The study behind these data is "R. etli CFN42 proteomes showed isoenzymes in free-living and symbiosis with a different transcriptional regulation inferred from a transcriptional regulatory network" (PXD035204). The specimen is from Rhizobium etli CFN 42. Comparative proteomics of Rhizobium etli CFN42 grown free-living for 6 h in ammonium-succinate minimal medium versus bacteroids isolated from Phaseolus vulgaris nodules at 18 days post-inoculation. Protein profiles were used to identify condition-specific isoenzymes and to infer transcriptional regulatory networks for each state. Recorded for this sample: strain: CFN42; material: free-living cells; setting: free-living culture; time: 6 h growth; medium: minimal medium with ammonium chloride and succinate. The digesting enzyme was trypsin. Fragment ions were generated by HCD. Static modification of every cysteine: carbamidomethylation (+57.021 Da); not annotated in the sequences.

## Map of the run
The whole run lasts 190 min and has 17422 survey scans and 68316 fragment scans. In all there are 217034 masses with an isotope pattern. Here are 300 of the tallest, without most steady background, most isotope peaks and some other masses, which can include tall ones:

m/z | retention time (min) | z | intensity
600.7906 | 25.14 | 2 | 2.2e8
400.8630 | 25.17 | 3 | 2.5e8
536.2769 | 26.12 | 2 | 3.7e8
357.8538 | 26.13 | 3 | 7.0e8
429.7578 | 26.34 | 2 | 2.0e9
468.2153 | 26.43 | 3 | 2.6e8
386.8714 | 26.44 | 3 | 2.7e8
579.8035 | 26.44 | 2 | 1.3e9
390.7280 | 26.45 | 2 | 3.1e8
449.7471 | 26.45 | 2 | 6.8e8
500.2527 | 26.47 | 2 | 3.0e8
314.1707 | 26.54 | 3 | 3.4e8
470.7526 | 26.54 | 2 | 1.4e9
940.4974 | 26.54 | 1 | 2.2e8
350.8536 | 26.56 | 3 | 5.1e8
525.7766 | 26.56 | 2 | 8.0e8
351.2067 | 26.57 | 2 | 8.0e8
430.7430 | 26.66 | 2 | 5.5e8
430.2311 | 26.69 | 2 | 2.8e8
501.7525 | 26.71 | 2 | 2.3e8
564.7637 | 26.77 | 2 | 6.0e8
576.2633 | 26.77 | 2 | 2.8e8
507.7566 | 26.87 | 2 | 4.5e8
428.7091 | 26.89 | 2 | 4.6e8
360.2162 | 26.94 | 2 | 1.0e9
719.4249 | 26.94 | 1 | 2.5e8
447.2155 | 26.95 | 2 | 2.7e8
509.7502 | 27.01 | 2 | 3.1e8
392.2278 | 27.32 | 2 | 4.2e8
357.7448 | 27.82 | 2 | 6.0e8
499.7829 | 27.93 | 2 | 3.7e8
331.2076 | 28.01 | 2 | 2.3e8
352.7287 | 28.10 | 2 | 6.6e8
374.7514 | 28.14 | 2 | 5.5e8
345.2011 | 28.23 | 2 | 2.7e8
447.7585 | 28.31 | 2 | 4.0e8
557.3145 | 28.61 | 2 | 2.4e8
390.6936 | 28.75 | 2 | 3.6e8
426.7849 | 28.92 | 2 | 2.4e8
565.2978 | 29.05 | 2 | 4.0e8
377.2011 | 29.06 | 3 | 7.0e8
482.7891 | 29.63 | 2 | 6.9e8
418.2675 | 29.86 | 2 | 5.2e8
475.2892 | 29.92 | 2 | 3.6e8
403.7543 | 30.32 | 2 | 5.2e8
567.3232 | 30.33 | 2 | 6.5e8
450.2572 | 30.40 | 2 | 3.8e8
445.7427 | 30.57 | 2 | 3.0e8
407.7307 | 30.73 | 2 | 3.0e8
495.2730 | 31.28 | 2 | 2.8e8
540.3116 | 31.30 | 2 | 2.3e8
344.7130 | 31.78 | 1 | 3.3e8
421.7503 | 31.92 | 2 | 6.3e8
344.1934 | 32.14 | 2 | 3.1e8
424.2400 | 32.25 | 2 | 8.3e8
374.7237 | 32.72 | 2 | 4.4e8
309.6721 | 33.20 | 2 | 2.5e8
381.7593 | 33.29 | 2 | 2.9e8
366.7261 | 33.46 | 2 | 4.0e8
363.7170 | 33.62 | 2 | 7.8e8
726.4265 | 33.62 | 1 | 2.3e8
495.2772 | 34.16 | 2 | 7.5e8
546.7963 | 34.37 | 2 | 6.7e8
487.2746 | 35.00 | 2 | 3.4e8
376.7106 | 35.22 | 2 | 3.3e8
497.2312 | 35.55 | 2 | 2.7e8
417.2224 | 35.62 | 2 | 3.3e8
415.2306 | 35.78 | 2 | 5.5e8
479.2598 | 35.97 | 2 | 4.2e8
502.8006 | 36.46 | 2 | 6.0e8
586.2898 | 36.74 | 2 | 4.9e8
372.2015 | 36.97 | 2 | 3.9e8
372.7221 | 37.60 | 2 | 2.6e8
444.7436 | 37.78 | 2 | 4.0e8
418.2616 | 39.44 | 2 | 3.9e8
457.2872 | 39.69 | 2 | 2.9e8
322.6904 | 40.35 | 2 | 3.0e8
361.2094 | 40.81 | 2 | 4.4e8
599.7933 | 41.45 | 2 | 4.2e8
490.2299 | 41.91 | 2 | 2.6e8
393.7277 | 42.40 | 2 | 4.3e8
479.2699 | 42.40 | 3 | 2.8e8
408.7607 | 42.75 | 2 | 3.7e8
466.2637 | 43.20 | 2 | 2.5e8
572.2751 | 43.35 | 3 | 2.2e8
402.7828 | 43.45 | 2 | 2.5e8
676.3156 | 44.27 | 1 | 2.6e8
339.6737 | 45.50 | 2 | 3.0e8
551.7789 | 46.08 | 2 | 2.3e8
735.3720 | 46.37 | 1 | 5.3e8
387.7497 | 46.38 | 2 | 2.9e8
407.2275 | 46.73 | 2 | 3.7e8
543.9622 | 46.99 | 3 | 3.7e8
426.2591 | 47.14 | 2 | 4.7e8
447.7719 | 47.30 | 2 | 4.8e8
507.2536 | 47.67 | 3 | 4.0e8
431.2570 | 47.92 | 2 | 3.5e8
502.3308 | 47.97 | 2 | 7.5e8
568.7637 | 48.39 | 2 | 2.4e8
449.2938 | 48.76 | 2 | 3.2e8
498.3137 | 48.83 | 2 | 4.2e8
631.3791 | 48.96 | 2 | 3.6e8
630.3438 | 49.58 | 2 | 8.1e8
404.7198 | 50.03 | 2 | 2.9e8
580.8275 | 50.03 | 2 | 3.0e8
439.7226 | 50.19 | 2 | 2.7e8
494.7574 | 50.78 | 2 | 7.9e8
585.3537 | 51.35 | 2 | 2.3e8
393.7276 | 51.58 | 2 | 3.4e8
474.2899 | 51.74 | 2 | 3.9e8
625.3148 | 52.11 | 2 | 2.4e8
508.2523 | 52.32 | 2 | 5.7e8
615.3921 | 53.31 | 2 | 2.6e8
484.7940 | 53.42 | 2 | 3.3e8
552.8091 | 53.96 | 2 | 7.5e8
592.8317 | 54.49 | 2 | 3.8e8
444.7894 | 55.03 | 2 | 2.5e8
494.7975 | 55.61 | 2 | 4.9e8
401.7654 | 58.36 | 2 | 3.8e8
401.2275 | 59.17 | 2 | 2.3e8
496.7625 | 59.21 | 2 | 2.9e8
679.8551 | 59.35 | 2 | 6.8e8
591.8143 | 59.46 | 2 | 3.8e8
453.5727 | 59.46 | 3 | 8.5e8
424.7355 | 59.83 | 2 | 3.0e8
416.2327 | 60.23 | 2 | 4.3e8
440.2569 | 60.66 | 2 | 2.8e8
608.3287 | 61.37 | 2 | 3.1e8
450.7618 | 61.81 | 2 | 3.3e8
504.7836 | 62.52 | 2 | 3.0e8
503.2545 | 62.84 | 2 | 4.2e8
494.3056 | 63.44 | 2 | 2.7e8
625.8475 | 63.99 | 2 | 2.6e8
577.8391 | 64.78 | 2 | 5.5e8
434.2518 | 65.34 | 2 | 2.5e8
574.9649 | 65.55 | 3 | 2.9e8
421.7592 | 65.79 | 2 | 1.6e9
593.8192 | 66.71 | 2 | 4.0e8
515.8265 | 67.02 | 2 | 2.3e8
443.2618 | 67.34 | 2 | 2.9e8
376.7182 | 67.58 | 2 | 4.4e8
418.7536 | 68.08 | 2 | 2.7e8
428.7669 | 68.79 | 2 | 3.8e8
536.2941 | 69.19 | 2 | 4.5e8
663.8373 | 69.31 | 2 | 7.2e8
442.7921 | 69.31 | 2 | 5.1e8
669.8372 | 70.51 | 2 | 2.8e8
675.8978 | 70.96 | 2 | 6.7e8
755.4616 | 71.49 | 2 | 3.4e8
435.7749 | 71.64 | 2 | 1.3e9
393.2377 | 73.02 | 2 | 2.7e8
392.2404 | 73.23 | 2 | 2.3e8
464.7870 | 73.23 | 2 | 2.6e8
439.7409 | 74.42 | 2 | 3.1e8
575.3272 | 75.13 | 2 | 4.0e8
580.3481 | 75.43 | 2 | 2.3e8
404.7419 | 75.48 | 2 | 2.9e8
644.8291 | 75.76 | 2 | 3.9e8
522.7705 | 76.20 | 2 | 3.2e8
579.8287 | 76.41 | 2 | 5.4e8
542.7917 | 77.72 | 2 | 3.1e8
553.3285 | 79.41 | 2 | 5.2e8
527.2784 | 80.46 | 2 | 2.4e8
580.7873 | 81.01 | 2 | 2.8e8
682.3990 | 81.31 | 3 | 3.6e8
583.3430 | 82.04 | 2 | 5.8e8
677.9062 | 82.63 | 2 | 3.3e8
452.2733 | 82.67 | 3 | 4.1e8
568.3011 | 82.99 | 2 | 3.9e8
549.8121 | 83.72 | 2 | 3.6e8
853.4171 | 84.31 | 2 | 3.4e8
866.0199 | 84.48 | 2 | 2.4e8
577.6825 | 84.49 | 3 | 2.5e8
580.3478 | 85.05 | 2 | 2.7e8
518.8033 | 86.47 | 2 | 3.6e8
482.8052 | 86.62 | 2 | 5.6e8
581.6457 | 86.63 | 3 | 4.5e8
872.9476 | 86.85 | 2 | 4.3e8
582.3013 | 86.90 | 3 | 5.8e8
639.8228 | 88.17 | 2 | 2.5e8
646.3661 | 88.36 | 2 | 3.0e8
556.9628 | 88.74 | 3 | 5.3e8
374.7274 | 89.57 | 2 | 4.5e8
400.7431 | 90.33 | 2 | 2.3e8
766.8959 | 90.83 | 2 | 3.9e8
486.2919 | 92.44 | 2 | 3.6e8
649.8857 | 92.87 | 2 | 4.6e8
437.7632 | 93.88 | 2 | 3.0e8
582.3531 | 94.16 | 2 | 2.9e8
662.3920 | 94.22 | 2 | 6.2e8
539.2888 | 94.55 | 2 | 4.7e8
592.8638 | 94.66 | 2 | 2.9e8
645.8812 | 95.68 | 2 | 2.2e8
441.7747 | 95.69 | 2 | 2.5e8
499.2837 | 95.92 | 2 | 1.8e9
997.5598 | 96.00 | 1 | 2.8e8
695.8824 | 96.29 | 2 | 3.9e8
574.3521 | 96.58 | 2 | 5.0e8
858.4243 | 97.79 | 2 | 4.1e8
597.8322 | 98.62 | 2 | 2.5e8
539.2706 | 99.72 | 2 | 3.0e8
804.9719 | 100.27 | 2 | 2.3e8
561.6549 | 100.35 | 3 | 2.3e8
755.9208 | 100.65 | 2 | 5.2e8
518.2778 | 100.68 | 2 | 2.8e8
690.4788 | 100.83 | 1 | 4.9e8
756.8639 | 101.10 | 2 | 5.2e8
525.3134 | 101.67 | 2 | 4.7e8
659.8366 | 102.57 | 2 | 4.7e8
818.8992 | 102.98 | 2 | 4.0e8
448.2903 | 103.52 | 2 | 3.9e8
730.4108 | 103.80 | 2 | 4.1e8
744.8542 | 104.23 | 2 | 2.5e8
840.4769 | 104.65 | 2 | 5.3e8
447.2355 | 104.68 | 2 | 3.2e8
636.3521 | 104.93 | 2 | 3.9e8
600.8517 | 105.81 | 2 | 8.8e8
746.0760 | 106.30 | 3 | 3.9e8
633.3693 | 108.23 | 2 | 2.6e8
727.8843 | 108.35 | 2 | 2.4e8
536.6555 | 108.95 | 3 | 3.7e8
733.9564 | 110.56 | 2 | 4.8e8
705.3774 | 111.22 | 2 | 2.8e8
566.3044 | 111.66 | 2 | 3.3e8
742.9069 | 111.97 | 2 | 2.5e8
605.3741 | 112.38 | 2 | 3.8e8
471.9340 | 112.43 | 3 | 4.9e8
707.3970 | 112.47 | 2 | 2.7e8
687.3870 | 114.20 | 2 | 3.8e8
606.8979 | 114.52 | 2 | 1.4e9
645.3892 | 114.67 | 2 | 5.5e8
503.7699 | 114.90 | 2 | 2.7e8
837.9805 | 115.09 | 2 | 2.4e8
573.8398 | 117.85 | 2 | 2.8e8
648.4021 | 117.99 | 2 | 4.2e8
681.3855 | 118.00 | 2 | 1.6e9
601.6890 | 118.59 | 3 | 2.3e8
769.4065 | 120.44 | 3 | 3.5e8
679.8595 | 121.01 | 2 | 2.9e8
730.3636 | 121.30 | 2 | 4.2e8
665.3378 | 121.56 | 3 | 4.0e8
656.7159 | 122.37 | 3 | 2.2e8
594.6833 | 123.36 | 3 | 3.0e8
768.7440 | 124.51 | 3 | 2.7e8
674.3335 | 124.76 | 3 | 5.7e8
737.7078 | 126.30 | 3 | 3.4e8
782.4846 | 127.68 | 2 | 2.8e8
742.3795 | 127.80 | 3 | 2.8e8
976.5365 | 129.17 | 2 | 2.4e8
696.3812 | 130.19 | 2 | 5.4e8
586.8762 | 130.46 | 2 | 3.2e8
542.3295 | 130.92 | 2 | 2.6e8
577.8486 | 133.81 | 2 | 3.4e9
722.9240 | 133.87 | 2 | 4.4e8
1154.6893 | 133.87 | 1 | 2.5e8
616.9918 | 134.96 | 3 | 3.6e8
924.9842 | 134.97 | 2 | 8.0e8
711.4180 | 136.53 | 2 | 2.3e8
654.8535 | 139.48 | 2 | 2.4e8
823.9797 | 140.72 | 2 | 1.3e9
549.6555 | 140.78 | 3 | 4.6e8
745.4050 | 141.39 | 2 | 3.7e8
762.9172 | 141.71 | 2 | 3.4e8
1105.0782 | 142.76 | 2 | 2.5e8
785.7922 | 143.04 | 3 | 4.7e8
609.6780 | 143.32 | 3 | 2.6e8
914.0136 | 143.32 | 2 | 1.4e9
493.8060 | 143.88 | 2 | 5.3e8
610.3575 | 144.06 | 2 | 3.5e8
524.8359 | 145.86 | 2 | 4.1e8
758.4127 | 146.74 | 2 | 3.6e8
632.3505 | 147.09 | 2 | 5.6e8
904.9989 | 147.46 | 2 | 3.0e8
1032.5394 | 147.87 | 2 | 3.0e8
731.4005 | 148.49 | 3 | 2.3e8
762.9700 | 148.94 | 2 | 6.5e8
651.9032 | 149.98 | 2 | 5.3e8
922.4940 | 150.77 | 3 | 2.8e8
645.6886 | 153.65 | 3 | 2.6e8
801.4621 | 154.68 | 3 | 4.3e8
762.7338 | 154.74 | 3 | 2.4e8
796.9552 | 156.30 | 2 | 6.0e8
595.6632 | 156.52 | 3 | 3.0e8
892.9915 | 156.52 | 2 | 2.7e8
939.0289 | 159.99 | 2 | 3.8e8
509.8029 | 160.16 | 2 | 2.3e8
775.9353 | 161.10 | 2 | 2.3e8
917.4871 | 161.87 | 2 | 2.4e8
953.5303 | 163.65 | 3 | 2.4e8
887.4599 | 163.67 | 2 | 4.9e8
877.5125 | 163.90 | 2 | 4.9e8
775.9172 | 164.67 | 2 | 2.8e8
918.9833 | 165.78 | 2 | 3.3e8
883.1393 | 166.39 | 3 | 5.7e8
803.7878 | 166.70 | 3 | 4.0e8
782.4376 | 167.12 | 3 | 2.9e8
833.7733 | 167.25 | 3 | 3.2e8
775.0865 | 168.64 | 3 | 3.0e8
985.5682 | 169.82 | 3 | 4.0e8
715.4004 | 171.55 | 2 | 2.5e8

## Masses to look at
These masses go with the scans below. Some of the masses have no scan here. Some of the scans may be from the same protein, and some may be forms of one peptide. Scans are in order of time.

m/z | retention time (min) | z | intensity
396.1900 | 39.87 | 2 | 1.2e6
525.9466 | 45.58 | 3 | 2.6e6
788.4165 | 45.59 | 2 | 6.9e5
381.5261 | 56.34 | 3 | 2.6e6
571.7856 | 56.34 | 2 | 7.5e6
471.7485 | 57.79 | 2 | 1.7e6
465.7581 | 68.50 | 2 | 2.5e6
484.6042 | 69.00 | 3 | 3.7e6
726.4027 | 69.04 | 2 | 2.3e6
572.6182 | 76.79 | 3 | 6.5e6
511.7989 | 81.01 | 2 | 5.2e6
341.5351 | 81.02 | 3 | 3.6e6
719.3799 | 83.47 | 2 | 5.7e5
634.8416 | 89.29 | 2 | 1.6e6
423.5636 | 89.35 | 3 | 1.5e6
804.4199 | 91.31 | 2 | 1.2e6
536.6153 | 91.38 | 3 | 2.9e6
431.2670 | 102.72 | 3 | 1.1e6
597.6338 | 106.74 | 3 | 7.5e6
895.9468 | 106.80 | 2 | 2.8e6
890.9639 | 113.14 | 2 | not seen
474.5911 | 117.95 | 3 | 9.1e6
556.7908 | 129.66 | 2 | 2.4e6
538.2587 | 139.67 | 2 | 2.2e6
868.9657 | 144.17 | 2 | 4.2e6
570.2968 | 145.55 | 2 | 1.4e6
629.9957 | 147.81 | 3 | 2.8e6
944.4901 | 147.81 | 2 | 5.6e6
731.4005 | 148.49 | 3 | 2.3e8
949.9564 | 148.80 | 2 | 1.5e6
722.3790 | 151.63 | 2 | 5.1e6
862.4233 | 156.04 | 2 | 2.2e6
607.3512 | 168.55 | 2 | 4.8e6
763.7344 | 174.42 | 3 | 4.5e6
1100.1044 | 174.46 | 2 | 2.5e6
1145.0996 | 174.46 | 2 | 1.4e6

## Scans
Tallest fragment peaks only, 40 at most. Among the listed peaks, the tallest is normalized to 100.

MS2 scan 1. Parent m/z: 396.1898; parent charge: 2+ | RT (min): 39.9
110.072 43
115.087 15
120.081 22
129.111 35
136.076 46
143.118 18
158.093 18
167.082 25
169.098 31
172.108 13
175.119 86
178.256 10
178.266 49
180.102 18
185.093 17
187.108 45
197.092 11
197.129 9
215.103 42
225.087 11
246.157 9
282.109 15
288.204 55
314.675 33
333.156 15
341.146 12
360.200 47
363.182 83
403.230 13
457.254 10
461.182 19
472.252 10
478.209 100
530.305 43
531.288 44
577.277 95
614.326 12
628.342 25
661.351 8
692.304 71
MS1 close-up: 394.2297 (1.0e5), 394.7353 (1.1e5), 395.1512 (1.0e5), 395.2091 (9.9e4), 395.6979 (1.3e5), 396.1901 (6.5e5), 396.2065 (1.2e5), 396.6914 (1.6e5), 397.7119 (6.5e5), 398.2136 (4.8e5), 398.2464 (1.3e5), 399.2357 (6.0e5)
Possible identities:
1. VDVN[+0.9840]GMR (0.99)
From: Hypothetical conserved protein (RHE_CH03012, Q2K5V7)
Annotation: 158.09: y1-NH3+ | 175.12: y1+ | 187.11: a2+ | 197.09: b2-H2O+ | 215.10: b2+ | 363.18: y3+ | 461.18: y4-NH3+ | 478.21: y4+ | 577.28: y5+ | 692.30: y6+

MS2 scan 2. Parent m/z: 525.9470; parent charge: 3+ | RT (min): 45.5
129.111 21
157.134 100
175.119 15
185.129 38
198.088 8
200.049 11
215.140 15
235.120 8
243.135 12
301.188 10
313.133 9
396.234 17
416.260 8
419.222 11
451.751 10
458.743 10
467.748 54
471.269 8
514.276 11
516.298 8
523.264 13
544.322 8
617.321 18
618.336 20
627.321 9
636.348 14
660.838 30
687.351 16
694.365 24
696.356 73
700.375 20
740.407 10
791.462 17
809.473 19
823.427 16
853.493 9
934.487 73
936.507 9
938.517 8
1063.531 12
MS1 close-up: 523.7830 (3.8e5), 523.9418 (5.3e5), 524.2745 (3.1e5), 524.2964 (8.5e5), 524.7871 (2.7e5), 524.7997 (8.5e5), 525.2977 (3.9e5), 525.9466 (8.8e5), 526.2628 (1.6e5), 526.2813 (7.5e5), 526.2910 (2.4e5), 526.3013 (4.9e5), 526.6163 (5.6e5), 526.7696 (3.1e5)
Possible identities:
1. AIASGLEPHSVHTTR (0.99)
From: Hypothetical conserved protein (RHE_CH02213, Q2K842)
Annotation: 157.13: a2+ | 175.12: y1+ | 185.13: b2+ | 215.14: int LE-CO | 235.12: int PH | 243.14: int LE | 419.22: y7++ | 458.74: y8-H2O++ | 467.75: y8++ | 514.28: y4+ | 523.26: y9-H2O++ | 617.32: y11++ | 660.84: y12++ | 687.35: y13-H2O++ | 696.36: y13++ | 700.38: y6+ | 934.49: y8+ | 1063.53: y9+

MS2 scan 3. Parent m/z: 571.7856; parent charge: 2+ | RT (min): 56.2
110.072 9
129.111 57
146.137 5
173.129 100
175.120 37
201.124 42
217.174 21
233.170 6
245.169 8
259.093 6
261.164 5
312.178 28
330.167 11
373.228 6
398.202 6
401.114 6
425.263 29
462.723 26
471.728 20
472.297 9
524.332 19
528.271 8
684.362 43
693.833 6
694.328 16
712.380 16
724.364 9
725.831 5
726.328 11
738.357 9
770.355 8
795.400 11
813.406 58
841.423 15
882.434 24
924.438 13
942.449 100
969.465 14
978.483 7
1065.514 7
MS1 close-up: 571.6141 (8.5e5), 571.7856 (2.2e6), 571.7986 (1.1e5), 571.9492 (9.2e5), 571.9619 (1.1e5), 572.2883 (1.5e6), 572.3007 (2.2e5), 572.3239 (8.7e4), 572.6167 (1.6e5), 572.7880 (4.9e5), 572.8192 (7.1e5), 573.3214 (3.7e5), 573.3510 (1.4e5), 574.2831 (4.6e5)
Possible identities:
1. SLEECVIHR (0.99)
From: Serine acetyltransferase (cysE1, Q2K8Z7)
Annotation: 110.07: H immonium | 173.13: a2+ | 175.12: y1+ | 201.12: b2+ | 259.09: int EE | 312.18: y2+ | 330.17: b3+ | 398.20: y6-H2O++ | 425.26: y3+ | 462.72: y7-H2O++ | 471.73: y7++ | 524.33: y4+ | 528.27: y8++ | 684.36: y5+ | 795.40: y6-H2O+ | 813.41: y6+ | 924.44: y7-H2O+ | 942.45: y7+

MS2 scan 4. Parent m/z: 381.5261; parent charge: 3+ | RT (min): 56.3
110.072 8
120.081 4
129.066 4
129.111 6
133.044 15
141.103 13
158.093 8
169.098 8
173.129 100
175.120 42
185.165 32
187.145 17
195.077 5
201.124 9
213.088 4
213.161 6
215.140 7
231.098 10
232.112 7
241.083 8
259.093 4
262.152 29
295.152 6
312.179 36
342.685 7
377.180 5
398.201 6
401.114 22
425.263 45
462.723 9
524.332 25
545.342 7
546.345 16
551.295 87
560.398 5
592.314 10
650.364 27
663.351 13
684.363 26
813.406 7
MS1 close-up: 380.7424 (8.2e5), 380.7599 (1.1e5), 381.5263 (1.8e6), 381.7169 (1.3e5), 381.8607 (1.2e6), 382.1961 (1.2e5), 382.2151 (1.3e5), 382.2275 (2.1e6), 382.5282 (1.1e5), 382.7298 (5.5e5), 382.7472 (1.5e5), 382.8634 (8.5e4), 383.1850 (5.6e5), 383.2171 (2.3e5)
Same neutral mass as scan 3, in a different charge state and at about the same time. The peaks in common include that scan's b2+, y1+, y2+, y3+, y4+, y5+ and y6+.
Possible identities:
1. SLEECVIHR (0.99)
From: Serine acetyltransferase (cysE1, Q2K8Z7)
Annotation: 110.07: H immonium | 133.04: C(cam) immonium | 158.09: y1-NH3+ | 173.13: a2+ | 175.12: y1+ | 185.17: int VI-CO | 201.12: b2+ | 213.16: int VI | 231.10: int EE-CO | 241.08: int EE-H2O | 259.09: int EE | 295.15: y2-NH3+ | 312.18: y2+ | 342.69: y5++ | 398.20: y6-H2O++ | 425.26: y3+ | 462.72: y7-H2O++ | 524.33: y4+ | 684.36: y5+ | 813.41: y6+

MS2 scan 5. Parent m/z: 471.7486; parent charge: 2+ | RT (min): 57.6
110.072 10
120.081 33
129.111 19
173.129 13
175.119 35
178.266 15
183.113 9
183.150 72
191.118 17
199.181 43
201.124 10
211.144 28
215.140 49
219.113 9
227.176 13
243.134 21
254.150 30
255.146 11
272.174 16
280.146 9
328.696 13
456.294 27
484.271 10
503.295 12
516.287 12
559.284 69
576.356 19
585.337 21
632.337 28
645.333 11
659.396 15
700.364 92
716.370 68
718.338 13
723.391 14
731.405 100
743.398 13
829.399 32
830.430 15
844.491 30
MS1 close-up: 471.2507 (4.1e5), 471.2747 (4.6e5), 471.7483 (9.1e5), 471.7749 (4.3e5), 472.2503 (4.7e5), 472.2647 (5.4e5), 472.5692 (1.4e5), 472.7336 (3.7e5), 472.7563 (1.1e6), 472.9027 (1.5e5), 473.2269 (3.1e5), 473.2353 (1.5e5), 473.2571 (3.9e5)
Possible identities:
1. LEDEALPR (0.99)
From: Hypothetical conserved protein (RHE_CH04013, Q2K329)
Annotation: 175.12: y1+ | 215.14: a2+ | 243.13: b2+ | 255.15: y2-NH3+ | 272.17: y2+ | 456.29: y4+ | 585.34: y5+ | 700.36: y6+ | 829.40: y7+

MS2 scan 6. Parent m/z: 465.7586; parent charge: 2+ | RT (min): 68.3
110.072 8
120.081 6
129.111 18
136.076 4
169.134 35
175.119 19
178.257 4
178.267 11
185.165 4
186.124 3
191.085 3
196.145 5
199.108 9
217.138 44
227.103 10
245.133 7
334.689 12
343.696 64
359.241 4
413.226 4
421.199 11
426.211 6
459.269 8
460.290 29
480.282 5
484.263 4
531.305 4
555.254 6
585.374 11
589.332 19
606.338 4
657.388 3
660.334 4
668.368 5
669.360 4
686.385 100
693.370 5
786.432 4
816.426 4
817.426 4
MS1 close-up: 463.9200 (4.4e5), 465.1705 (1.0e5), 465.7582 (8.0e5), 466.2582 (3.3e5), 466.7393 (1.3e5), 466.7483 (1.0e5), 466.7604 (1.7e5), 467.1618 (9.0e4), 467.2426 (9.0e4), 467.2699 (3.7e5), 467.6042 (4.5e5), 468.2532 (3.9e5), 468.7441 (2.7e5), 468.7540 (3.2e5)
Possible identities:
1. IMPETALR (0.99)
From: 3-methylmercaptopropionyl-CoA dehydrogenase (acd1, Q2KCR1)
Annotation: 175.12: y1+ | 199.11: int PE-CO | 217.14: a2+ | 227.10: int PE | 245.13: b2+ | 334.69: y6-H2O++ | 343.70: y6++ | 359.24: y3+ | 460.29: y4+ | 589.33: y5+ | 669.36: y6-NH3+ | 686.39: y6+ | 817.43: y7+

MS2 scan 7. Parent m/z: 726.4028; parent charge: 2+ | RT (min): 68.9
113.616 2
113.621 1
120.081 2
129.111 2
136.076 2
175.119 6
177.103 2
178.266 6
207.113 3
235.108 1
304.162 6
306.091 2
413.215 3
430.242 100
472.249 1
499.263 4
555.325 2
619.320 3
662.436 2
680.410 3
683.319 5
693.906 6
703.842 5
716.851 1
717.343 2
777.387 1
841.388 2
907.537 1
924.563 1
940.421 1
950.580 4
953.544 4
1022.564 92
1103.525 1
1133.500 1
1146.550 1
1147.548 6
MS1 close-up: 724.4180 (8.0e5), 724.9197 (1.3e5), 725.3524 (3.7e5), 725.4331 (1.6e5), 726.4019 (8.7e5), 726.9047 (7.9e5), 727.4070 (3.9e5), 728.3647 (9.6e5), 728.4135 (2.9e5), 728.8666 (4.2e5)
Possible identities:
1. INDRPVLVDPGTR (0.90)
From: Hypothetical conserved protein (RHE_CH03012, Q2K5V7)
Annotation: 175.12: y1+ | 413.22: y4-NH3+ | 430.24: y4+ | 499.26: b4+ | 555.33: y10++ | 907.54: b8+ | 953.54: y9+ | 1022.56: b9+

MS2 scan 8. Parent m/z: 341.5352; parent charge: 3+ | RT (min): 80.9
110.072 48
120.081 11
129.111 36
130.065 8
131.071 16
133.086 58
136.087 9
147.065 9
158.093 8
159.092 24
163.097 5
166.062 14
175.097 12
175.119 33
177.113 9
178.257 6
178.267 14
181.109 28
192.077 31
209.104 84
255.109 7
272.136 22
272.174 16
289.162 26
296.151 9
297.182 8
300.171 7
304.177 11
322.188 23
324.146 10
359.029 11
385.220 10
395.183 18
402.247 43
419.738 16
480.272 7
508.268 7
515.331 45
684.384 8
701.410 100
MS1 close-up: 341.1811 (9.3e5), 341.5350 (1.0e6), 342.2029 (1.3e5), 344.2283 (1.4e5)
Possible identities:
1. LAHWLLNR (0.99)
From: Serine acetyltransferase (cysE1, Q2K8Z7)
Annotation: 110.07: H immonium | 158.09: y1-NH3+ | 159.09: W immonium | 175.12: y1+ | 181.11: int AH-CO | 209.10: int AH | 272.14: y2-NH3+ | 272.17: int WL-CO | 289.16: y2+ | 296.15: int HW-CO | 300.17: int WL | 304.18: b3-H2O+ | 322.19: b3+ | 324.15: int HW | 385.22: y3-NH3+ | 395.18: int AHW | 402.25: y3+ | 419.74: y6++ | 480.27: a4+ | 508.27: b4+ | 515.33: y4+ | 684.38: y5-NH3+ | 701.41: y5+

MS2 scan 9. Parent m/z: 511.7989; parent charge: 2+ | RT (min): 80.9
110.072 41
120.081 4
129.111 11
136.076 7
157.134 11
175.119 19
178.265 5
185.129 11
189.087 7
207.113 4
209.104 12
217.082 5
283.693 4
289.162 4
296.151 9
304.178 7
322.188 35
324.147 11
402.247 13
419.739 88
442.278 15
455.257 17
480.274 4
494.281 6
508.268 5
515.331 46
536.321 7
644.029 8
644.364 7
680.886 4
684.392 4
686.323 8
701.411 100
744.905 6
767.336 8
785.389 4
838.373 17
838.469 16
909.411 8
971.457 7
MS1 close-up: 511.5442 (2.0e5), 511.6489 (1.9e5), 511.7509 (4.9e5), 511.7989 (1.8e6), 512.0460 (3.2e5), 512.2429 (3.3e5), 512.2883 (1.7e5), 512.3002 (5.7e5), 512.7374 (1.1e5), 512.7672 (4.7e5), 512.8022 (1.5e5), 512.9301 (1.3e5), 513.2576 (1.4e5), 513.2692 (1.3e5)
Same neutral mass as scan 8, at another charge and at about the same time. Recurring here: that scan's b3+, b4+, y1+, y2+, y3+, y4+, y5+ and y6++.
Possible identities:
1. LAHWLLNR (0.99)
From: Serine acetyltransferase (cysE1, Q2K8Z7)
Annotation: 110.07: H immonium | 157.13: a2+ | 175.12: y1+ | 185.13: b2+ | 209.10: int AH | 289.16: y2+ | 296.15: int HW-CO | 304.18: b3-H2O+ | 322.19: b3+ | 324.15: int HW | 402.25: y3+ | 419.74: y6++ | 455.26: y7++ | 480.27: a4+ | 508.27: b4+ | 515.33: y4+ | 701.41: y5+ | 838.47: y6+

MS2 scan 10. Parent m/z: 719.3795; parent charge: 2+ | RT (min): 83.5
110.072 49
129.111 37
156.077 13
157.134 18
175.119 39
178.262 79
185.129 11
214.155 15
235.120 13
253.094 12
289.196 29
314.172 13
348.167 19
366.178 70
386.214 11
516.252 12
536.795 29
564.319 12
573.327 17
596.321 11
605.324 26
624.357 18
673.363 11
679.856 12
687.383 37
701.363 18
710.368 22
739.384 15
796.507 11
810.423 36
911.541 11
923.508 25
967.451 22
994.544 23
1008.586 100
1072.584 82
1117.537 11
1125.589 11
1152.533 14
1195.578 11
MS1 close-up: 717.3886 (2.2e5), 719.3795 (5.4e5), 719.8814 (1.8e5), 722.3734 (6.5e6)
Possible identities:
1. LDHPDM[+15.9949]QAILLR (0.90)
From: Serine acetyltransferase (cysE1, Q2K8Z7)
Annotation: 110.07: H immonium | 175.12: y1+ | 348.17: b3-H2O+ | 366.18: b3+ | 536.80: y9++ | 573.33: y10-CH4SO++ | 596.32: y10-H2O++ | 605.32: y10++ | 687.38: precursor-CH4SO++ | 710.37: precursor-H2O++ | 796.51: y7-CH4SO+ | 1008.59: y9-CH4SO+ | 1072.58: y9+
Further peaks fit a co-eluting peptide: AIEMAIADHAAVAR (2+), giving 185.13: b2+ | 314.17: b3+ | 516.25: b5+ | 624.36: y6+ | 739.38: y7+ | 810.42: y8+ | 923.51: y9+ | 994.54: y10+ | 1125.59: y11+

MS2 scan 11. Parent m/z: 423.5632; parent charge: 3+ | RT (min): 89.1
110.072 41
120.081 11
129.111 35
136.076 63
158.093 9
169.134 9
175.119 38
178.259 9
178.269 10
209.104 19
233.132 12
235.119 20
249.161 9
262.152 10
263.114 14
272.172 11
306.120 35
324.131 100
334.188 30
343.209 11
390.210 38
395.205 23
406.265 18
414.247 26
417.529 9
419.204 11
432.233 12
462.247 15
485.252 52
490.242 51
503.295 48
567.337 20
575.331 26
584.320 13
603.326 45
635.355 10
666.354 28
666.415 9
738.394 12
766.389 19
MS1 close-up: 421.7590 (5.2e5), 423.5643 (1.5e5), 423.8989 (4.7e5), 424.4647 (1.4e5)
Possible identities:
1. RDFALYLQSR (0.99)
From: Serine acetyltransferase (cysE1, Q2K8Z7)
Annotation: 120.08: F immonium | 136.08: Y immonium | 158.09: y1-NH3+ | 175.12: y1+ | 262.15: y2+ | 390.21: y3+ | 419.20: b3+ | 462.25: a4+ | 490.24: b4+ | 503.30: y4+ | 575.33: a5+ | 603.33: b5+ | 666.35: y5+ | 738.39: a6+ | 766.39: b6+

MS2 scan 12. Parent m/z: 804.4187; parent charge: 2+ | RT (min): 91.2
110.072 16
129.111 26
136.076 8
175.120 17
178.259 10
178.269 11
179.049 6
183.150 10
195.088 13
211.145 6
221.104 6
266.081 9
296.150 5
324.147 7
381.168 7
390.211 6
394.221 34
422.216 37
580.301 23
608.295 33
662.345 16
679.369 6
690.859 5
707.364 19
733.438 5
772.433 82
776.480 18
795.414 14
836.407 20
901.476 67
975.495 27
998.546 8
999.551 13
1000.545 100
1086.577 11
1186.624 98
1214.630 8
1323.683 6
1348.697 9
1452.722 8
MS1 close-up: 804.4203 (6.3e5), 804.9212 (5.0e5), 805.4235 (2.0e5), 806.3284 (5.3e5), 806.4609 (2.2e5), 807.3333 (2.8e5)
Possible identities:
1. AGVGHWVEPATITGGR (0.99)
From: N-acetylmuramoyl-L-alanine amidase (RHE_CH02860, Q2K6A8)
Annotation: 110.07: H immonium | 175.12: y1+ | 195.09: int GH | 296.15: int HW-CO | 324.15: int HW | 381.17: int GHW | 390.21: y4+ | 394.22: a5+ | 422.22: b5+ | 580.30: a6+ | 608.30: b6+ | 662.35: y12++ | 679.37: a7+ | 690.86: y13++ | 707.36: b7+ | 772.43: y8+ | 795.41: precursor-H2O++ | 836.41: b8+ | 901.48: y9+ | 1000.55: y10+ | 1186.62: y11+ | 1323.68: y12+

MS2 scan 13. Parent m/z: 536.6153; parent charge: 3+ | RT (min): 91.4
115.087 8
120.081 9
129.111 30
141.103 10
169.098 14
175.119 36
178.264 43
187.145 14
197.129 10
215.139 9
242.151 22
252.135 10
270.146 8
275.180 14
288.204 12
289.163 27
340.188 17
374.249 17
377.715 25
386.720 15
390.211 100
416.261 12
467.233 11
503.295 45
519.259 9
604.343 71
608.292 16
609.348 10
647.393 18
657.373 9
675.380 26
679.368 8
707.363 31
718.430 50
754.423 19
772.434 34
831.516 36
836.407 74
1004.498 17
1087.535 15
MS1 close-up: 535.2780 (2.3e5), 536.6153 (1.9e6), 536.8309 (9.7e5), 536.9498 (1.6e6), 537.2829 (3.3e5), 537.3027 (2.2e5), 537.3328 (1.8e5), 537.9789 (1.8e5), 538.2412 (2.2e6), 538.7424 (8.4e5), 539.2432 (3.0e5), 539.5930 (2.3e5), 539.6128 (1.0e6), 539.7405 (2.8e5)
The same neutral mass as scan 12, in a different charge state and at about the same time. The peaks in common include that scan's b6+, b7+, b8+, y1+, y4+ and y8+.
Possible identities:
1. AGVGHWVEPATITGGR (0.99)
From: N-acetylmuramoyl-L-alanine amidase (RHE_CH02860, Q2K6A8)
Annotation: 141.10: int PA-CO | 169.10: int PA | 175.12: y1+ | 187.15: int TI-CO | 197.13: int TI-H2O | 215.14: int TI | 252.14: int PAT-H2O | 270.15: int PAT | 289.16: y3+ | 377.72: y8-H2O++ | 386.72: y8++ | 390.21: y4+ | 467.23: b9++ | 503.30: y5+ | 604.34: y6+ | 608.29: b6+ | 657.37: y7-H2O+ | 675.38: y7+ | 679.37: a7+ | 707.36: b7+ | 754.42: y8-H2O+ | 772.43: y8+ | 836.41: b8+ | 1004.50: b10+ | 1087.54: b11-H2O+

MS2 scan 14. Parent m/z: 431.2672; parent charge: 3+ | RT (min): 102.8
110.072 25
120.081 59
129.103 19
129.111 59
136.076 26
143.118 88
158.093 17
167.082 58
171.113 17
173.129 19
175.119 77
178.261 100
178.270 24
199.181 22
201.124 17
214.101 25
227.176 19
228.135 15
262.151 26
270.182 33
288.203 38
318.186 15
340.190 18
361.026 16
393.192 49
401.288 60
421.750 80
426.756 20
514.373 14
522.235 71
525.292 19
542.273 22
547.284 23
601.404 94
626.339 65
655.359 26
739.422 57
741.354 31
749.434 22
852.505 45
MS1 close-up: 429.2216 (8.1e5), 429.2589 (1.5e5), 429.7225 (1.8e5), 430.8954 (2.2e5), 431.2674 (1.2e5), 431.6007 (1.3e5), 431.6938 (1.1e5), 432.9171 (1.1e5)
Possible identities:
1. GLGVILITHNVR (0.99)
From: Probable sugar ABC transporter, ATP-binding protein (RHE_CH02359, Q2K7P7)
Annotation: 110.07: H immonium | 143.12: a2+ | 158.09: y1-NH3+ | 171.11: b2+ | 175.12: y1+ | 228.14: b3+ | 270.18: int LGV | 426.76: y7++ | 525.29: y4+ | 626.34: y5+ | 739.42: y6+ | 852.51: y7+

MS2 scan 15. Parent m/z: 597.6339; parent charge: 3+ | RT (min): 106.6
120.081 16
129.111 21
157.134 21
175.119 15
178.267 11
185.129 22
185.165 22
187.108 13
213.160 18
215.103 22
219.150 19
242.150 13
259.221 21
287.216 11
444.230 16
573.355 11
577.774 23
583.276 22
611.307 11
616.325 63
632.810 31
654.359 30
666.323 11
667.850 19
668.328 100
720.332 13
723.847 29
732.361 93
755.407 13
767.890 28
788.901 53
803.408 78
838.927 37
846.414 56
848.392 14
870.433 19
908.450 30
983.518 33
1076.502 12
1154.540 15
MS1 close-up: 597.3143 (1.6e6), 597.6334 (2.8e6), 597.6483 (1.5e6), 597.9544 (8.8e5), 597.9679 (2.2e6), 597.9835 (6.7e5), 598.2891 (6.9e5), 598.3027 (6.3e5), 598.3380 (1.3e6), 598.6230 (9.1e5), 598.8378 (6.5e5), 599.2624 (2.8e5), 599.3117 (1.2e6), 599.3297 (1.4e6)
Possible identities:
1. VDIQAVYDRDPACLR (0.99)
From: Serine acetyltransferase (cysE1, Q2K8Z7)
Annotation: 175.12: y1+ | 187.11: a2+ | 215.10: b2+ | 242.15: int IQ | 444.23: y7++ | 583.28: y9++ | 616.33: y5+ | 632.81: y10++ | 668.33: y11++ | 723.85: y12-NH3++ | 732.36: y12++ | 788.90: y13++ | 846.41: y14++ | 870.43: y7-NH3+

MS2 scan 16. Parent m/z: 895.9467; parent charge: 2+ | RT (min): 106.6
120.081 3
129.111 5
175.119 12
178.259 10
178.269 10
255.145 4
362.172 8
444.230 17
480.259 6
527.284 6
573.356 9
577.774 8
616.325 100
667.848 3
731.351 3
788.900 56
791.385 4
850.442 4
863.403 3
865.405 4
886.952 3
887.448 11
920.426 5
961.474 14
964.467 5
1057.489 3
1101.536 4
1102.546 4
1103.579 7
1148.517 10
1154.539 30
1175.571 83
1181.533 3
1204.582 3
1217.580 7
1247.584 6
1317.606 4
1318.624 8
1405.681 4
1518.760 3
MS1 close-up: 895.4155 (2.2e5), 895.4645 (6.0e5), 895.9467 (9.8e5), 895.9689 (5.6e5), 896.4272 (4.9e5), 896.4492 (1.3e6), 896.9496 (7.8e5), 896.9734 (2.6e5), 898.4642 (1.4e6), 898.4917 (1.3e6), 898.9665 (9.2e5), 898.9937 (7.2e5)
Same neutral mass as scan 15, in a different charge state and at about the same time. The peaks in common include that scan's y1+, y5+, y7++ and y13++.
Possible identities:
1. VDIQAVYDRDPACLR (0.90)
From: Serine acetyltransferase (cysE1, Q2K8Z7)
Annotation: 175.12: y1+ | 444.23: y7++ | 527.28: b5+ | 616.33: y5+ | 731.35: y6+ | 788.90: y13++ | 887.45: y7+ | 1148.52: y9-NH3+ | 1175.57: b10+ | 1247.58: y10-NH3+ | 1318.62: y11-NH3+

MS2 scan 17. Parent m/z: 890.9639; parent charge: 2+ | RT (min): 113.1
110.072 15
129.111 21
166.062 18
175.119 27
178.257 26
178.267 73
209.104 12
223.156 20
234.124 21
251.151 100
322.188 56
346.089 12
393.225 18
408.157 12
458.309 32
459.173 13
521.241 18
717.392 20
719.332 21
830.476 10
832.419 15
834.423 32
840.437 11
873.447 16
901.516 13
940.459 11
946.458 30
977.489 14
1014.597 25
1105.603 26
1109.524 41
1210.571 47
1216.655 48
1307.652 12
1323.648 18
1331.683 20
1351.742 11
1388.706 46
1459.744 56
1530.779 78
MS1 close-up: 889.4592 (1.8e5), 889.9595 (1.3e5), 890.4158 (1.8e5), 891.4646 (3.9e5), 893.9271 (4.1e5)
Possible identities: unknown

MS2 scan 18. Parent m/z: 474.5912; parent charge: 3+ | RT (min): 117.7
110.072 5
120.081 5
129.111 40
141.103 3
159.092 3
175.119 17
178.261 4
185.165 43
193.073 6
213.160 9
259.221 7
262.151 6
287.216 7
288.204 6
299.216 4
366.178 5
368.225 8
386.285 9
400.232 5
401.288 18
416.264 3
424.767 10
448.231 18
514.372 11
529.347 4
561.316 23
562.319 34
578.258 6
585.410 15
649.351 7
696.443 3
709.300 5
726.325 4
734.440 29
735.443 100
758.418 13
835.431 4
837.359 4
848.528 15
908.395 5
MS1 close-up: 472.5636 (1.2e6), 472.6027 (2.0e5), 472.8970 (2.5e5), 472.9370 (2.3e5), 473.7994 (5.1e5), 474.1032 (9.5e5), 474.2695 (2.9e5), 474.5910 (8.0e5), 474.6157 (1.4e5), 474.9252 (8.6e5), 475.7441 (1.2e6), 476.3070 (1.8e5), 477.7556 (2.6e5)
Possible identities:
1. LDHPDMQAILLR (0.99)
From: Serine acetyltransferase (cysE1, Q2K8Z7)
Annotation: 110.07: H immonium | 175.12: y1+ | 288.20: y2+ | 366.18: b3+ | 401.29: y3+ | 514.37: y4+ | 578.26: b5+ | 585.41: y5+ | 696.44: y6-NH3+ | 709.30: b6+ | 837.36: b7+ | 908.40: b8+

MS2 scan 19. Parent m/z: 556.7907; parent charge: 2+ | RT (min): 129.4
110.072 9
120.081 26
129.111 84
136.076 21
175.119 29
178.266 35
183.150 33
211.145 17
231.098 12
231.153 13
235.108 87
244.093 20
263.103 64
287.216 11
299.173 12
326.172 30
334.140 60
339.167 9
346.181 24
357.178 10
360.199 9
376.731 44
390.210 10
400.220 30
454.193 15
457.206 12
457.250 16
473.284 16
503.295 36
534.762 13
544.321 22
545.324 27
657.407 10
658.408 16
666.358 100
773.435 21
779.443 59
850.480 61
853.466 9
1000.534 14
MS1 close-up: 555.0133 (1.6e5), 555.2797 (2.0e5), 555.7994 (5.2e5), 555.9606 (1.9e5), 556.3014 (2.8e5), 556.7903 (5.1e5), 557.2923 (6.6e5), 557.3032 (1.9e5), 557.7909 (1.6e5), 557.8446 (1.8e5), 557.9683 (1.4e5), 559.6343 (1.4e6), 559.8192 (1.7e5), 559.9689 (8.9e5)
Against scan 11, this peptide measures about 156.10 Da lighter. The peaks in common include scan 11's y1+, y3+, y4+ and y5+. Moved by the same mass: scan 11's b3+ to 263.10 (b2+ here), b4+ to 334.14 (b3+ here).
Possible identities:
1. DFALYLQSR (0.99)
From: Serine acetyltransferase (cysE1, Q2K8Z7)
Annotation: 120.08: F immonium | 136.08: Y immonium | 175.12: y1+ | 235.11: a2+ | 263.10: b2+ | 334.14: b3+ | 390.21: y3+ | 503.30: y4+ | 666.36: y5+ | 779.44: y6+ | 850.48: y7+

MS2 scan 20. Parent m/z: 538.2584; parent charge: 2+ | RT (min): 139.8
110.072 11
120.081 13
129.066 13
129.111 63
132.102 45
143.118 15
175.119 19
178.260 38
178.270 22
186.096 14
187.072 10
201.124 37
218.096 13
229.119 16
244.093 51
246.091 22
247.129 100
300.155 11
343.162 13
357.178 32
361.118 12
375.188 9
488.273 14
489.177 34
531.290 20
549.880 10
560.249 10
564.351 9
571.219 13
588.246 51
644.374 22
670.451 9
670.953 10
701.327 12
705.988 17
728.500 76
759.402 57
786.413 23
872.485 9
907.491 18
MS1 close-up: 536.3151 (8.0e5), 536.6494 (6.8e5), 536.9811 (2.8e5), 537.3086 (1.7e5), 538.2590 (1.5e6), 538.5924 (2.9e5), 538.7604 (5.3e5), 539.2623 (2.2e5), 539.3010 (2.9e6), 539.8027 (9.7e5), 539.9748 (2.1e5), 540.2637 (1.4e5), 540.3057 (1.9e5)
Possible identities:
1. NMDQVIGADI (0.99)
From: Serine acetyltransferase (cysE1, Q2K8Z7)
Annotation: 132.10: y1+ | 218.10: a2+ | 229.12: y2-H2O+ | 244.09: int GAD | 246.09: b2+ | 247.13: y2+ | 300.16: y3-H2O+ | 343.16: int DQV | 357.18: y4-H2O+ | 361.12: b3+ | 375.19: y4+ | 488.27: y5+ | 489.18: b4+ | 560.25: a5+ | 571.22: b5-NH3+ | 588.25: b5+ | 701.33: b6+

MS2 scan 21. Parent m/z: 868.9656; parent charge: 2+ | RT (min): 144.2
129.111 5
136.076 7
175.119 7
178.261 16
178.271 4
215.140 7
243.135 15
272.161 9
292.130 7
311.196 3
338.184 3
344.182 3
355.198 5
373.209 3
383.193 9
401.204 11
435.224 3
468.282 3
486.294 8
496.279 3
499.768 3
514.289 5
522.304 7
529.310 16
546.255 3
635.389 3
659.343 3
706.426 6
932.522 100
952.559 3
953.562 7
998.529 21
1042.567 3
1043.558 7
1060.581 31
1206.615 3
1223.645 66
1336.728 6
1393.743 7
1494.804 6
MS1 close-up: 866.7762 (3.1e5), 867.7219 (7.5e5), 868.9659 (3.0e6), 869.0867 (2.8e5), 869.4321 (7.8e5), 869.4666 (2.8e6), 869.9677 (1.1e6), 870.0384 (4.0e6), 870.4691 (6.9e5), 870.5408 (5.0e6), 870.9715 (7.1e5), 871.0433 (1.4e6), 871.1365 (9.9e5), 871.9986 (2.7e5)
Possible identities:
1. LETGIYQPEAIALYR (0.99)
From: Probable acetyltransferase protein (RHE_CH02190, Q2K865)
Annotation: 136.08: Y immonium | 175.12: y1+ | 215.14: a2+ | 243.14: b2+ | 272.16: int TGI | 292.13: int YQ | 338.18: y2+ | 344.18: b3+ | 373.21: a4+ | 383.19: b4-H2O+ | 401.20: b4+ | 435.22: int TGIY | 486.29: a5+ | 496.28: b5-H2O+ | 514.29: b5+ | 522.30: y4+ | 635.39: y5+ | 659.34: b6-H2O+ | 706.43: y6+ | 932.52: y8+ | 1042.57: y9-H2O+ | 1043.56: y9-NH3+ | 1060.58: y9+ | 1206.62: y10-NH3+ | 1223.65: y10+ | 1336.73: y11+ | 1393.74: y12+ | 1494.80: y13+

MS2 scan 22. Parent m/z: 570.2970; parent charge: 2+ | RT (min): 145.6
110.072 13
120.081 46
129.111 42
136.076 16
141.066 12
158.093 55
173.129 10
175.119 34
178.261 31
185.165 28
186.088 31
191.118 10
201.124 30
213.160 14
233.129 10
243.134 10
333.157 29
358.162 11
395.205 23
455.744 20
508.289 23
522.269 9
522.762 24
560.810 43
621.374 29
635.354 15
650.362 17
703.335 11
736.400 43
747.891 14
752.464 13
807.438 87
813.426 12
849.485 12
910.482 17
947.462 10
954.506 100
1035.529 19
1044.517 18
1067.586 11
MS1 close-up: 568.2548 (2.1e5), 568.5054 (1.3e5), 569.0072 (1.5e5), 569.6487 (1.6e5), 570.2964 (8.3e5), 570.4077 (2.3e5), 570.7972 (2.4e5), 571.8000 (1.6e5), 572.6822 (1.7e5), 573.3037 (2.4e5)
Possible identities:
1. NAFADLLGYR (0.99)
From: Hypothetical conserved protein (RHE_CH04013, Q2K329)
Annotation: 120.08: F immonium | 136.08: Y immonium | 158.09: a2+ | 175.12: y1+ | 186.09: b2+ | 333.16: b3+ | 395.21: y3+ | 508.29: y4+ | 621.37: y5+ | 736.40: y6+ | 807.44: y7+ | 947.46: b9-H2O+ | 954.51: y8+

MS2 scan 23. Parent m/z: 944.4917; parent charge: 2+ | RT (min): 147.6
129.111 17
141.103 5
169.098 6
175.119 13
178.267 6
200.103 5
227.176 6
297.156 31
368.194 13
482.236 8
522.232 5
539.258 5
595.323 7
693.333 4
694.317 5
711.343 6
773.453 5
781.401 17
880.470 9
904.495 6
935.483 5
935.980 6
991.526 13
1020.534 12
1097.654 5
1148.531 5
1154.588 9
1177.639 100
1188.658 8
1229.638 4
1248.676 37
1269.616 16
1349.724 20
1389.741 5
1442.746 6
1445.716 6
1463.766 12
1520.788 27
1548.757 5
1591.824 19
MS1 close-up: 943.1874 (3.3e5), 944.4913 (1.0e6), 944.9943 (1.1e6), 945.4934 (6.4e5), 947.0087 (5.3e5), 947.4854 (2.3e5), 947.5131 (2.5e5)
Possible identities:
1. PAQAGNTAPSLVWLSGYR (0.99)
From: Palmitoyl-protein thioesterase ABHD10, mitochondrial (RHE_CH00259, Q2KDK4)
Annotation: 141.10: a2+ | 169.10: b2+ | 175.12: y1+ | 200.10: int AQ | 297.16: b3+ | 368.19: b4+ | 482.24: y4+ | 522.23: b6-NH3+ | 539.26: b6+ | 595.32: y5+ | 693.33: b8-H2O+ | 694.32: b8-NH3+ | 711.34: b8+ | 781.40: y6+ | 880.47: y7+ | 935.48: precursor-H2O++ | 935.98: precursor-NH3++ | 1177.64: y10+ | 1248.68: y11+ | 1349.72: y12+ | 1463.77: y13+ | 1520.79: y14+ | 1591.82: y15+

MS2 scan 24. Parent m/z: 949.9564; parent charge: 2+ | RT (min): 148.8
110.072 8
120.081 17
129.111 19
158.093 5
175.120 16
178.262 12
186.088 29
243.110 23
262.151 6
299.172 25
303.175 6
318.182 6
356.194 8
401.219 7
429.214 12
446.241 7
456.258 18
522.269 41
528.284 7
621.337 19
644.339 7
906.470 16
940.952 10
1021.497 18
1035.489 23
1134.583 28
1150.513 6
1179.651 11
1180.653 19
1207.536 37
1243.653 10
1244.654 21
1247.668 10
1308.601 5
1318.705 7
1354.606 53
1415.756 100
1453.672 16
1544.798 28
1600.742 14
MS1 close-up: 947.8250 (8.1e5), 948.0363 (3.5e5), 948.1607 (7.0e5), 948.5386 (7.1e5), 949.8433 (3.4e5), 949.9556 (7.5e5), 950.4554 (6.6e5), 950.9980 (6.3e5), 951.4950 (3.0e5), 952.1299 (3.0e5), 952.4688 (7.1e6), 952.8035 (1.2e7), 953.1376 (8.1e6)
Possible identities:
1. QGIFVFGDGQNDVPYSR (0.99)
From: Hypothetical conserved protein (RHE_PE00362, Q2K101)
Annotation: 120.08: F immonium | 158.09: a2+ | 175.12: y1+ | 186.09: b2+ | 243.11: int QN | 262.15: y2+ | 299.17: b3+ | 318.18: int GIF | 429.21: b4-NH3+ | 446.24: b4+ | 522.27: y4+ | 528.28: b5-NH3+ | 621.34: y5+ | 940.95: precursor-H2O++ | 1035.49: y9+ | 1150.51: y10+ | 1207.54: y11+ | 1354.61: y12+ | 1453.67: y13+ | 1600.74: y14+

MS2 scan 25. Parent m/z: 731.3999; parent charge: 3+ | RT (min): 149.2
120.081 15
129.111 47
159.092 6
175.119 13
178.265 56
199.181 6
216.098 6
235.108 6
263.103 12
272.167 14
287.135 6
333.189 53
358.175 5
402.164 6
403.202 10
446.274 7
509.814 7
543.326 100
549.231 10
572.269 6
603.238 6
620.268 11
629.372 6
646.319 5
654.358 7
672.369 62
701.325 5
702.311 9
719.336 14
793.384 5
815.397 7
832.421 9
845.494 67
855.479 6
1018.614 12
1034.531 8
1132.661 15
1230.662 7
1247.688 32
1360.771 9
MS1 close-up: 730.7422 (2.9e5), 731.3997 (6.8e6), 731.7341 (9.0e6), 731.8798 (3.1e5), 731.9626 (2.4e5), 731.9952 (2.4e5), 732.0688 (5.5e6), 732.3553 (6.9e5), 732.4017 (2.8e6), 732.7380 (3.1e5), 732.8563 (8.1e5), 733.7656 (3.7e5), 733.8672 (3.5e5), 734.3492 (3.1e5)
Possible identities: unassigned

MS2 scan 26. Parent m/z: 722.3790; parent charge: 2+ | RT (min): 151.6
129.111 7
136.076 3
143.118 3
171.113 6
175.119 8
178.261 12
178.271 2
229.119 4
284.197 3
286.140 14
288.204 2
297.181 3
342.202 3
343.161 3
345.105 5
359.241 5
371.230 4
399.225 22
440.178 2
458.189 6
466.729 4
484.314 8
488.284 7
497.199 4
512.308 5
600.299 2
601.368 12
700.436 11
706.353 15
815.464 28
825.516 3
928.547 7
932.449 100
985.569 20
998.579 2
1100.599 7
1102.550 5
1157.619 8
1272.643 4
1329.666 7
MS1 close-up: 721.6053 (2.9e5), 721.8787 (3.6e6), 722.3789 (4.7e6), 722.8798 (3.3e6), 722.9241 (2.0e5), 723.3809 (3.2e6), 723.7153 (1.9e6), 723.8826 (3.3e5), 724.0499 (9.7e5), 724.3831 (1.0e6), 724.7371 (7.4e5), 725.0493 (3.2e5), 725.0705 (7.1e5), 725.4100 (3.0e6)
Possible identities:
1. LDLGIPEPSAFER (0.99)
From: Probable chloranphenicol phosphotransferase protein (RHE_CH00958, Q2KBL7)
Annotation: 143.12: int LG-CO | 171.11: int LG | 175.12: y1+ | 229.12: b2+ | 284.20: int LGI | 286.14: int DLG | 342.20: b3+ | 371.23: a4+ | 399.23: b4+ | 466.73: y8++ | 484.31: a5+ | 512.31: b5+ | 706.35: y6+ | 932.45: y8+ | 1102.55: y10+

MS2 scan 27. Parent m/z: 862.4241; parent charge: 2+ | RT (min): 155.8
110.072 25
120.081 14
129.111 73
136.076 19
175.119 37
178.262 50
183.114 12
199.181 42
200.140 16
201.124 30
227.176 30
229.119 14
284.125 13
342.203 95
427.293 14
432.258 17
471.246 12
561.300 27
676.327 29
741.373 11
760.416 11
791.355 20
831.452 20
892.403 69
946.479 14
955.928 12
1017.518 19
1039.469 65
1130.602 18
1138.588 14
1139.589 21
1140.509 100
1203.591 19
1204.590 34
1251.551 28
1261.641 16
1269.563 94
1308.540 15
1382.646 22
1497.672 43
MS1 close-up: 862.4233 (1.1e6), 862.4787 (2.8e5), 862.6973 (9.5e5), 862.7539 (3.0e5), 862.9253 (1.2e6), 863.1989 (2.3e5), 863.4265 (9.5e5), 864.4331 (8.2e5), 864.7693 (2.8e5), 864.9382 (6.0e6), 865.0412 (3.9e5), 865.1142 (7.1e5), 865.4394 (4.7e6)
Possible identities:
1. LLDIETFTDDEGISR (0.99)
From: Hypothetical conserved protein (RHE_CH02213, Q2K842)
Annotation: 120.08: F immonium | 175.12: y1+ | 183.11: int IS-H2O | 199.18: a2+ | 201.12: int IS | 227.18: b2+ | 229.12: int LD | 342.20: b3+ | 432.26: y4+ | 471.25: int LDIE | 561.30: y5+ | 676.33: y6+ | 791.36: y7+ | 892.40: y8+ | 1039.47: y9+ | 1140.51: y10+ | 1251.55: y11-H2O+ | 1269.56: y11+ | 1382.65: y12+ | 1497.67: y13+

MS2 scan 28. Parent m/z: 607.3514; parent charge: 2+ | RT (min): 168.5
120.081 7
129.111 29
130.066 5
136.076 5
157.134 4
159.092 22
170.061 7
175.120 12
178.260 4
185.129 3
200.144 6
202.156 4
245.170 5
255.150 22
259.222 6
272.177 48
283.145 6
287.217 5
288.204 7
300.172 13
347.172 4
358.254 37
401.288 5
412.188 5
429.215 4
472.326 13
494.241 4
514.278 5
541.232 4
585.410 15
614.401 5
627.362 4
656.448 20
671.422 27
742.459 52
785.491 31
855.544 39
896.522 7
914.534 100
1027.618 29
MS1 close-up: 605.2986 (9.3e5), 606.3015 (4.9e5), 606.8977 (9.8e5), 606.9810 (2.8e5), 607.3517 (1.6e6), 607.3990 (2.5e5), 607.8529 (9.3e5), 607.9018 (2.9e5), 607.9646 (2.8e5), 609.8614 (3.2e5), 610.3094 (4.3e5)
Possible identities:
1. WLEEALAIIR (0.99)
From: Palmitoyl-protein thioesterase ABHD10, mitochondrial (RHE_CH00259, Q2KDK4)
Annotation: 157.13: int AL-CO | 159.09: W immonium | 175.12: y1+ | 185.13: int AL | 272.18: a2+ | 288.20: y2+ | 300.17: b2+ | 401.29: y3+ | 429.22: b3+ | 472.33: y4+ | 585.41: y5+ | 656.45: y6+ | 785.49: y7+ | 896.52: y8-H2O+ | 914.53: y8+ | 1027.62: y9+

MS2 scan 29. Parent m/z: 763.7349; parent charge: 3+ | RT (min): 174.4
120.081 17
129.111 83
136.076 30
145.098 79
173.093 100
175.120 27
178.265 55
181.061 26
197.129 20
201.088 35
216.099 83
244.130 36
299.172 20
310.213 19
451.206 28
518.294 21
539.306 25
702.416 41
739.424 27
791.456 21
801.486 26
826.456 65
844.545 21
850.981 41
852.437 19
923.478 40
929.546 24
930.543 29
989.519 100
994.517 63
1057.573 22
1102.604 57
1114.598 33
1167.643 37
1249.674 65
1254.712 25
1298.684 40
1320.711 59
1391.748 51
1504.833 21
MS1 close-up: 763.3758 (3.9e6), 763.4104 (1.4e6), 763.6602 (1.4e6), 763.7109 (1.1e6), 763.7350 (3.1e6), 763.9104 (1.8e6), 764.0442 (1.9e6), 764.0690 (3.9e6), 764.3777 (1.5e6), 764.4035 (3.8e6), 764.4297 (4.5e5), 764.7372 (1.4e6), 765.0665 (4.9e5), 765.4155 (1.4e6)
Possible identities:
1. TAAETDPVLAAFLYSTVINHR (0.99)
From: Serine acetyltransferase (cysE1, Q2K8Z7)
Annotation: 120.08: F immonium | 136.08: Y immonium | 145.10: a2+ | 173.09: b2+ | 175.12: y1+ | 197.13: int PV | 201.09: int AE | 244.13: b3+ | 310.21: int PVL | 539.31: y4+ | 739.42: y6+ | 826.46: y7+ | 850.98: y15++ | 989.52: y8+ | 1102.60: y9+ | 1249.67: y10+ | 1320.71: y11+ | 1391.75: y12+ | 1504.83: y13+

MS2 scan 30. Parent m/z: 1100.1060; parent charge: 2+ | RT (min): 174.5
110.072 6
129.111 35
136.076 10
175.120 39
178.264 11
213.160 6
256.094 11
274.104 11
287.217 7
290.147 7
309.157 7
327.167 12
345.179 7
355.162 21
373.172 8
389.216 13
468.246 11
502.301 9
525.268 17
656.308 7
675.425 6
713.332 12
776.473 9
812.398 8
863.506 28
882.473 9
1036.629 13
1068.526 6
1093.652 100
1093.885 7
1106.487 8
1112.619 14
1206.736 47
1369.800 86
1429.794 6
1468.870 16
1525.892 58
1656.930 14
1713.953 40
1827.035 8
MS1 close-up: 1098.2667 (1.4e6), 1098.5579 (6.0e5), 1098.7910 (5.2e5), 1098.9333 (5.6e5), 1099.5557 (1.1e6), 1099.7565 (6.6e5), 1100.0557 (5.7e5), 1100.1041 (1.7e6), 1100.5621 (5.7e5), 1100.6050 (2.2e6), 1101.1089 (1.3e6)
Possible identities: unassigned

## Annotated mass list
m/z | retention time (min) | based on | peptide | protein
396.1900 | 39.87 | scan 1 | VDVN[+0.9840]GMR | Hypothetical conserved protein (Q2K5V7)
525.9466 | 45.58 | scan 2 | AIASGLEPHSVHTTR | Hypothetical conserved protein (Q2K842)
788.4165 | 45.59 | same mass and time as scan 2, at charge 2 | AIASGLEPHSVHTTR | Hypothetical conserved protein (Q2K842)
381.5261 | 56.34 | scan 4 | SLEECVIHR | cysE1
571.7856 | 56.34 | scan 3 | SLEECVIHR | cysE1
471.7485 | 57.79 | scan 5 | LEDEALPR | Hypothetical conserved protein (Q2K329)
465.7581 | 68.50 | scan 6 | IMPETALR | acd1
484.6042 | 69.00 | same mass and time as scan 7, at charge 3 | INDRPVLVDPGTR | Hypothetical conserved protein (Q2K5V7)
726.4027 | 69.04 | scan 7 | INDRPVLVDPGTR | Hypothetical conserved protein (Q2K5V7)
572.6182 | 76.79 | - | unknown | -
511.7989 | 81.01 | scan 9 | LAHWLLNR | cysE1
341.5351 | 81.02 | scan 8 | LAHWLLNR | cysE1
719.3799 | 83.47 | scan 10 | LDHPDM[+15.9949]QAILLR | cysE1
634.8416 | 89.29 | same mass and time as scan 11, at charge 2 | RDFALYLQSR | cysE1
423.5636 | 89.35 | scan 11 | RDFALYLQSR | cysE1
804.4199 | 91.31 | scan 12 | AGVGHWVEPATITGGR | N-acetylmuramoyl-L-alanine amidase (Q2K6A8)
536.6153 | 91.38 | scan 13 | AGVGHWVEPATITGGR | N-acetylmuramoyl-L-alanine amidase (Q2K6A8)
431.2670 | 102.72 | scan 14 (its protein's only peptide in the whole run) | GLGVILITHNVR | Probable sugar ABC transporter, ATP-binding protein (Q2K7P7) (rests on one peptide)
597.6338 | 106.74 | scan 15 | VDIQAVYDRDPACLR | cysE1
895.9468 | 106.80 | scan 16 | VDIQAVYDRDPACLR | cysE1
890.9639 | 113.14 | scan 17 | unknown | -
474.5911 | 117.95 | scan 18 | LDHPDMQAILLR | cysE1
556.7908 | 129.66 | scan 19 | DFALYLQSR | cysE1
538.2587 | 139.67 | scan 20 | NMDQVIGADI | cysE1
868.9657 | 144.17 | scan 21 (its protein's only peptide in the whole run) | LETGIYQPEAIALYR | Probable acetyltransferase protein (Q2K865) (rests on one peptide)
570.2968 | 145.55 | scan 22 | NAFADLLGYR | Hypothetical conserved protein (Q2K329)
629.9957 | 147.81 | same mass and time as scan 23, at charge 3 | PAQAGNTAPSLVWLSGYR | Palmitoyl-protein thioesterase ABHD10, mitochondrial (Q2KDK4)
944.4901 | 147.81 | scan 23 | PAQAGNTAPSLVWLSGYR | Palmitoyl-protein thioesterase ABHD10, mitochondrial (Q2KDK4)
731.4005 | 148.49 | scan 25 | unknown | -
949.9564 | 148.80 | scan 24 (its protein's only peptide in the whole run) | QGIFVFGDGQNDVPYSR | Hypothetical conserved protein (Q2K101) (rests on one peptide)
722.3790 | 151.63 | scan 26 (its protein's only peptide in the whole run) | LDLGIPEPSAFER | Probable chloranphenicol phosphotransferase protein (Q2KBL7) (rests on one peptide)
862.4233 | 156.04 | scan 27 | LLDIETFTDDEGISR | Hypothetical conserved protein (Q2K842)
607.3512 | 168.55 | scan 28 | WLEEALAIIR | Palmitoyl-protein thioesterase ABHD10, mitochondrial (Q2KDK4)
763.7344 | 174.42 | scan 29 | TAAETDPVLAAFLYSTVINHR | cysE1
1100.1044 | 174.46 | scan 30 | unknown | -
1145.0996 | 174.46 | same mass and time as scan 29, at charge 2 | TAAETDPVLAAFLYSTVINHR | cysE1

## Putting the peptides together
- Scans 1 and 7: 2 peptides of Hypothetical conserved protein (RHE_CH03012, Q2K5V7). These scans cover residues 69-75 and 186-198 of its 205 residues.
- Scans 2 and 27: 2 peptides of Hypothetical conserved protein (RHE_CH02213, Q2K842). These scans cover residues 29-43 and 72-86 of its 145 residues.
- Scans 3, 4, 8, 9, 10, 11, 15, 16, 18, 19, 20 and 29: 8 peptides of Serine acetyltransferase (cysE1, Q2K8Z7). These scans cover residues 32-61, 66-77, 96-110, 129-136, 139-148 and 268-277 of its 277 residues.
- Scans 5 and 22: 2 peptides of Hypothetical conserved protein (RHE_CH04013, Q2K329). These scans cover residues 159-168 and 188-195 of its 240 residues.
- Scans 23 and 28: 2 peptides of Palmitoyl-protein thioesterase ABHD10, mitochondrial (RHE_CH00259, Q2KDK4). These scans cover residues 30-47 and 92-101 of its 271 residues.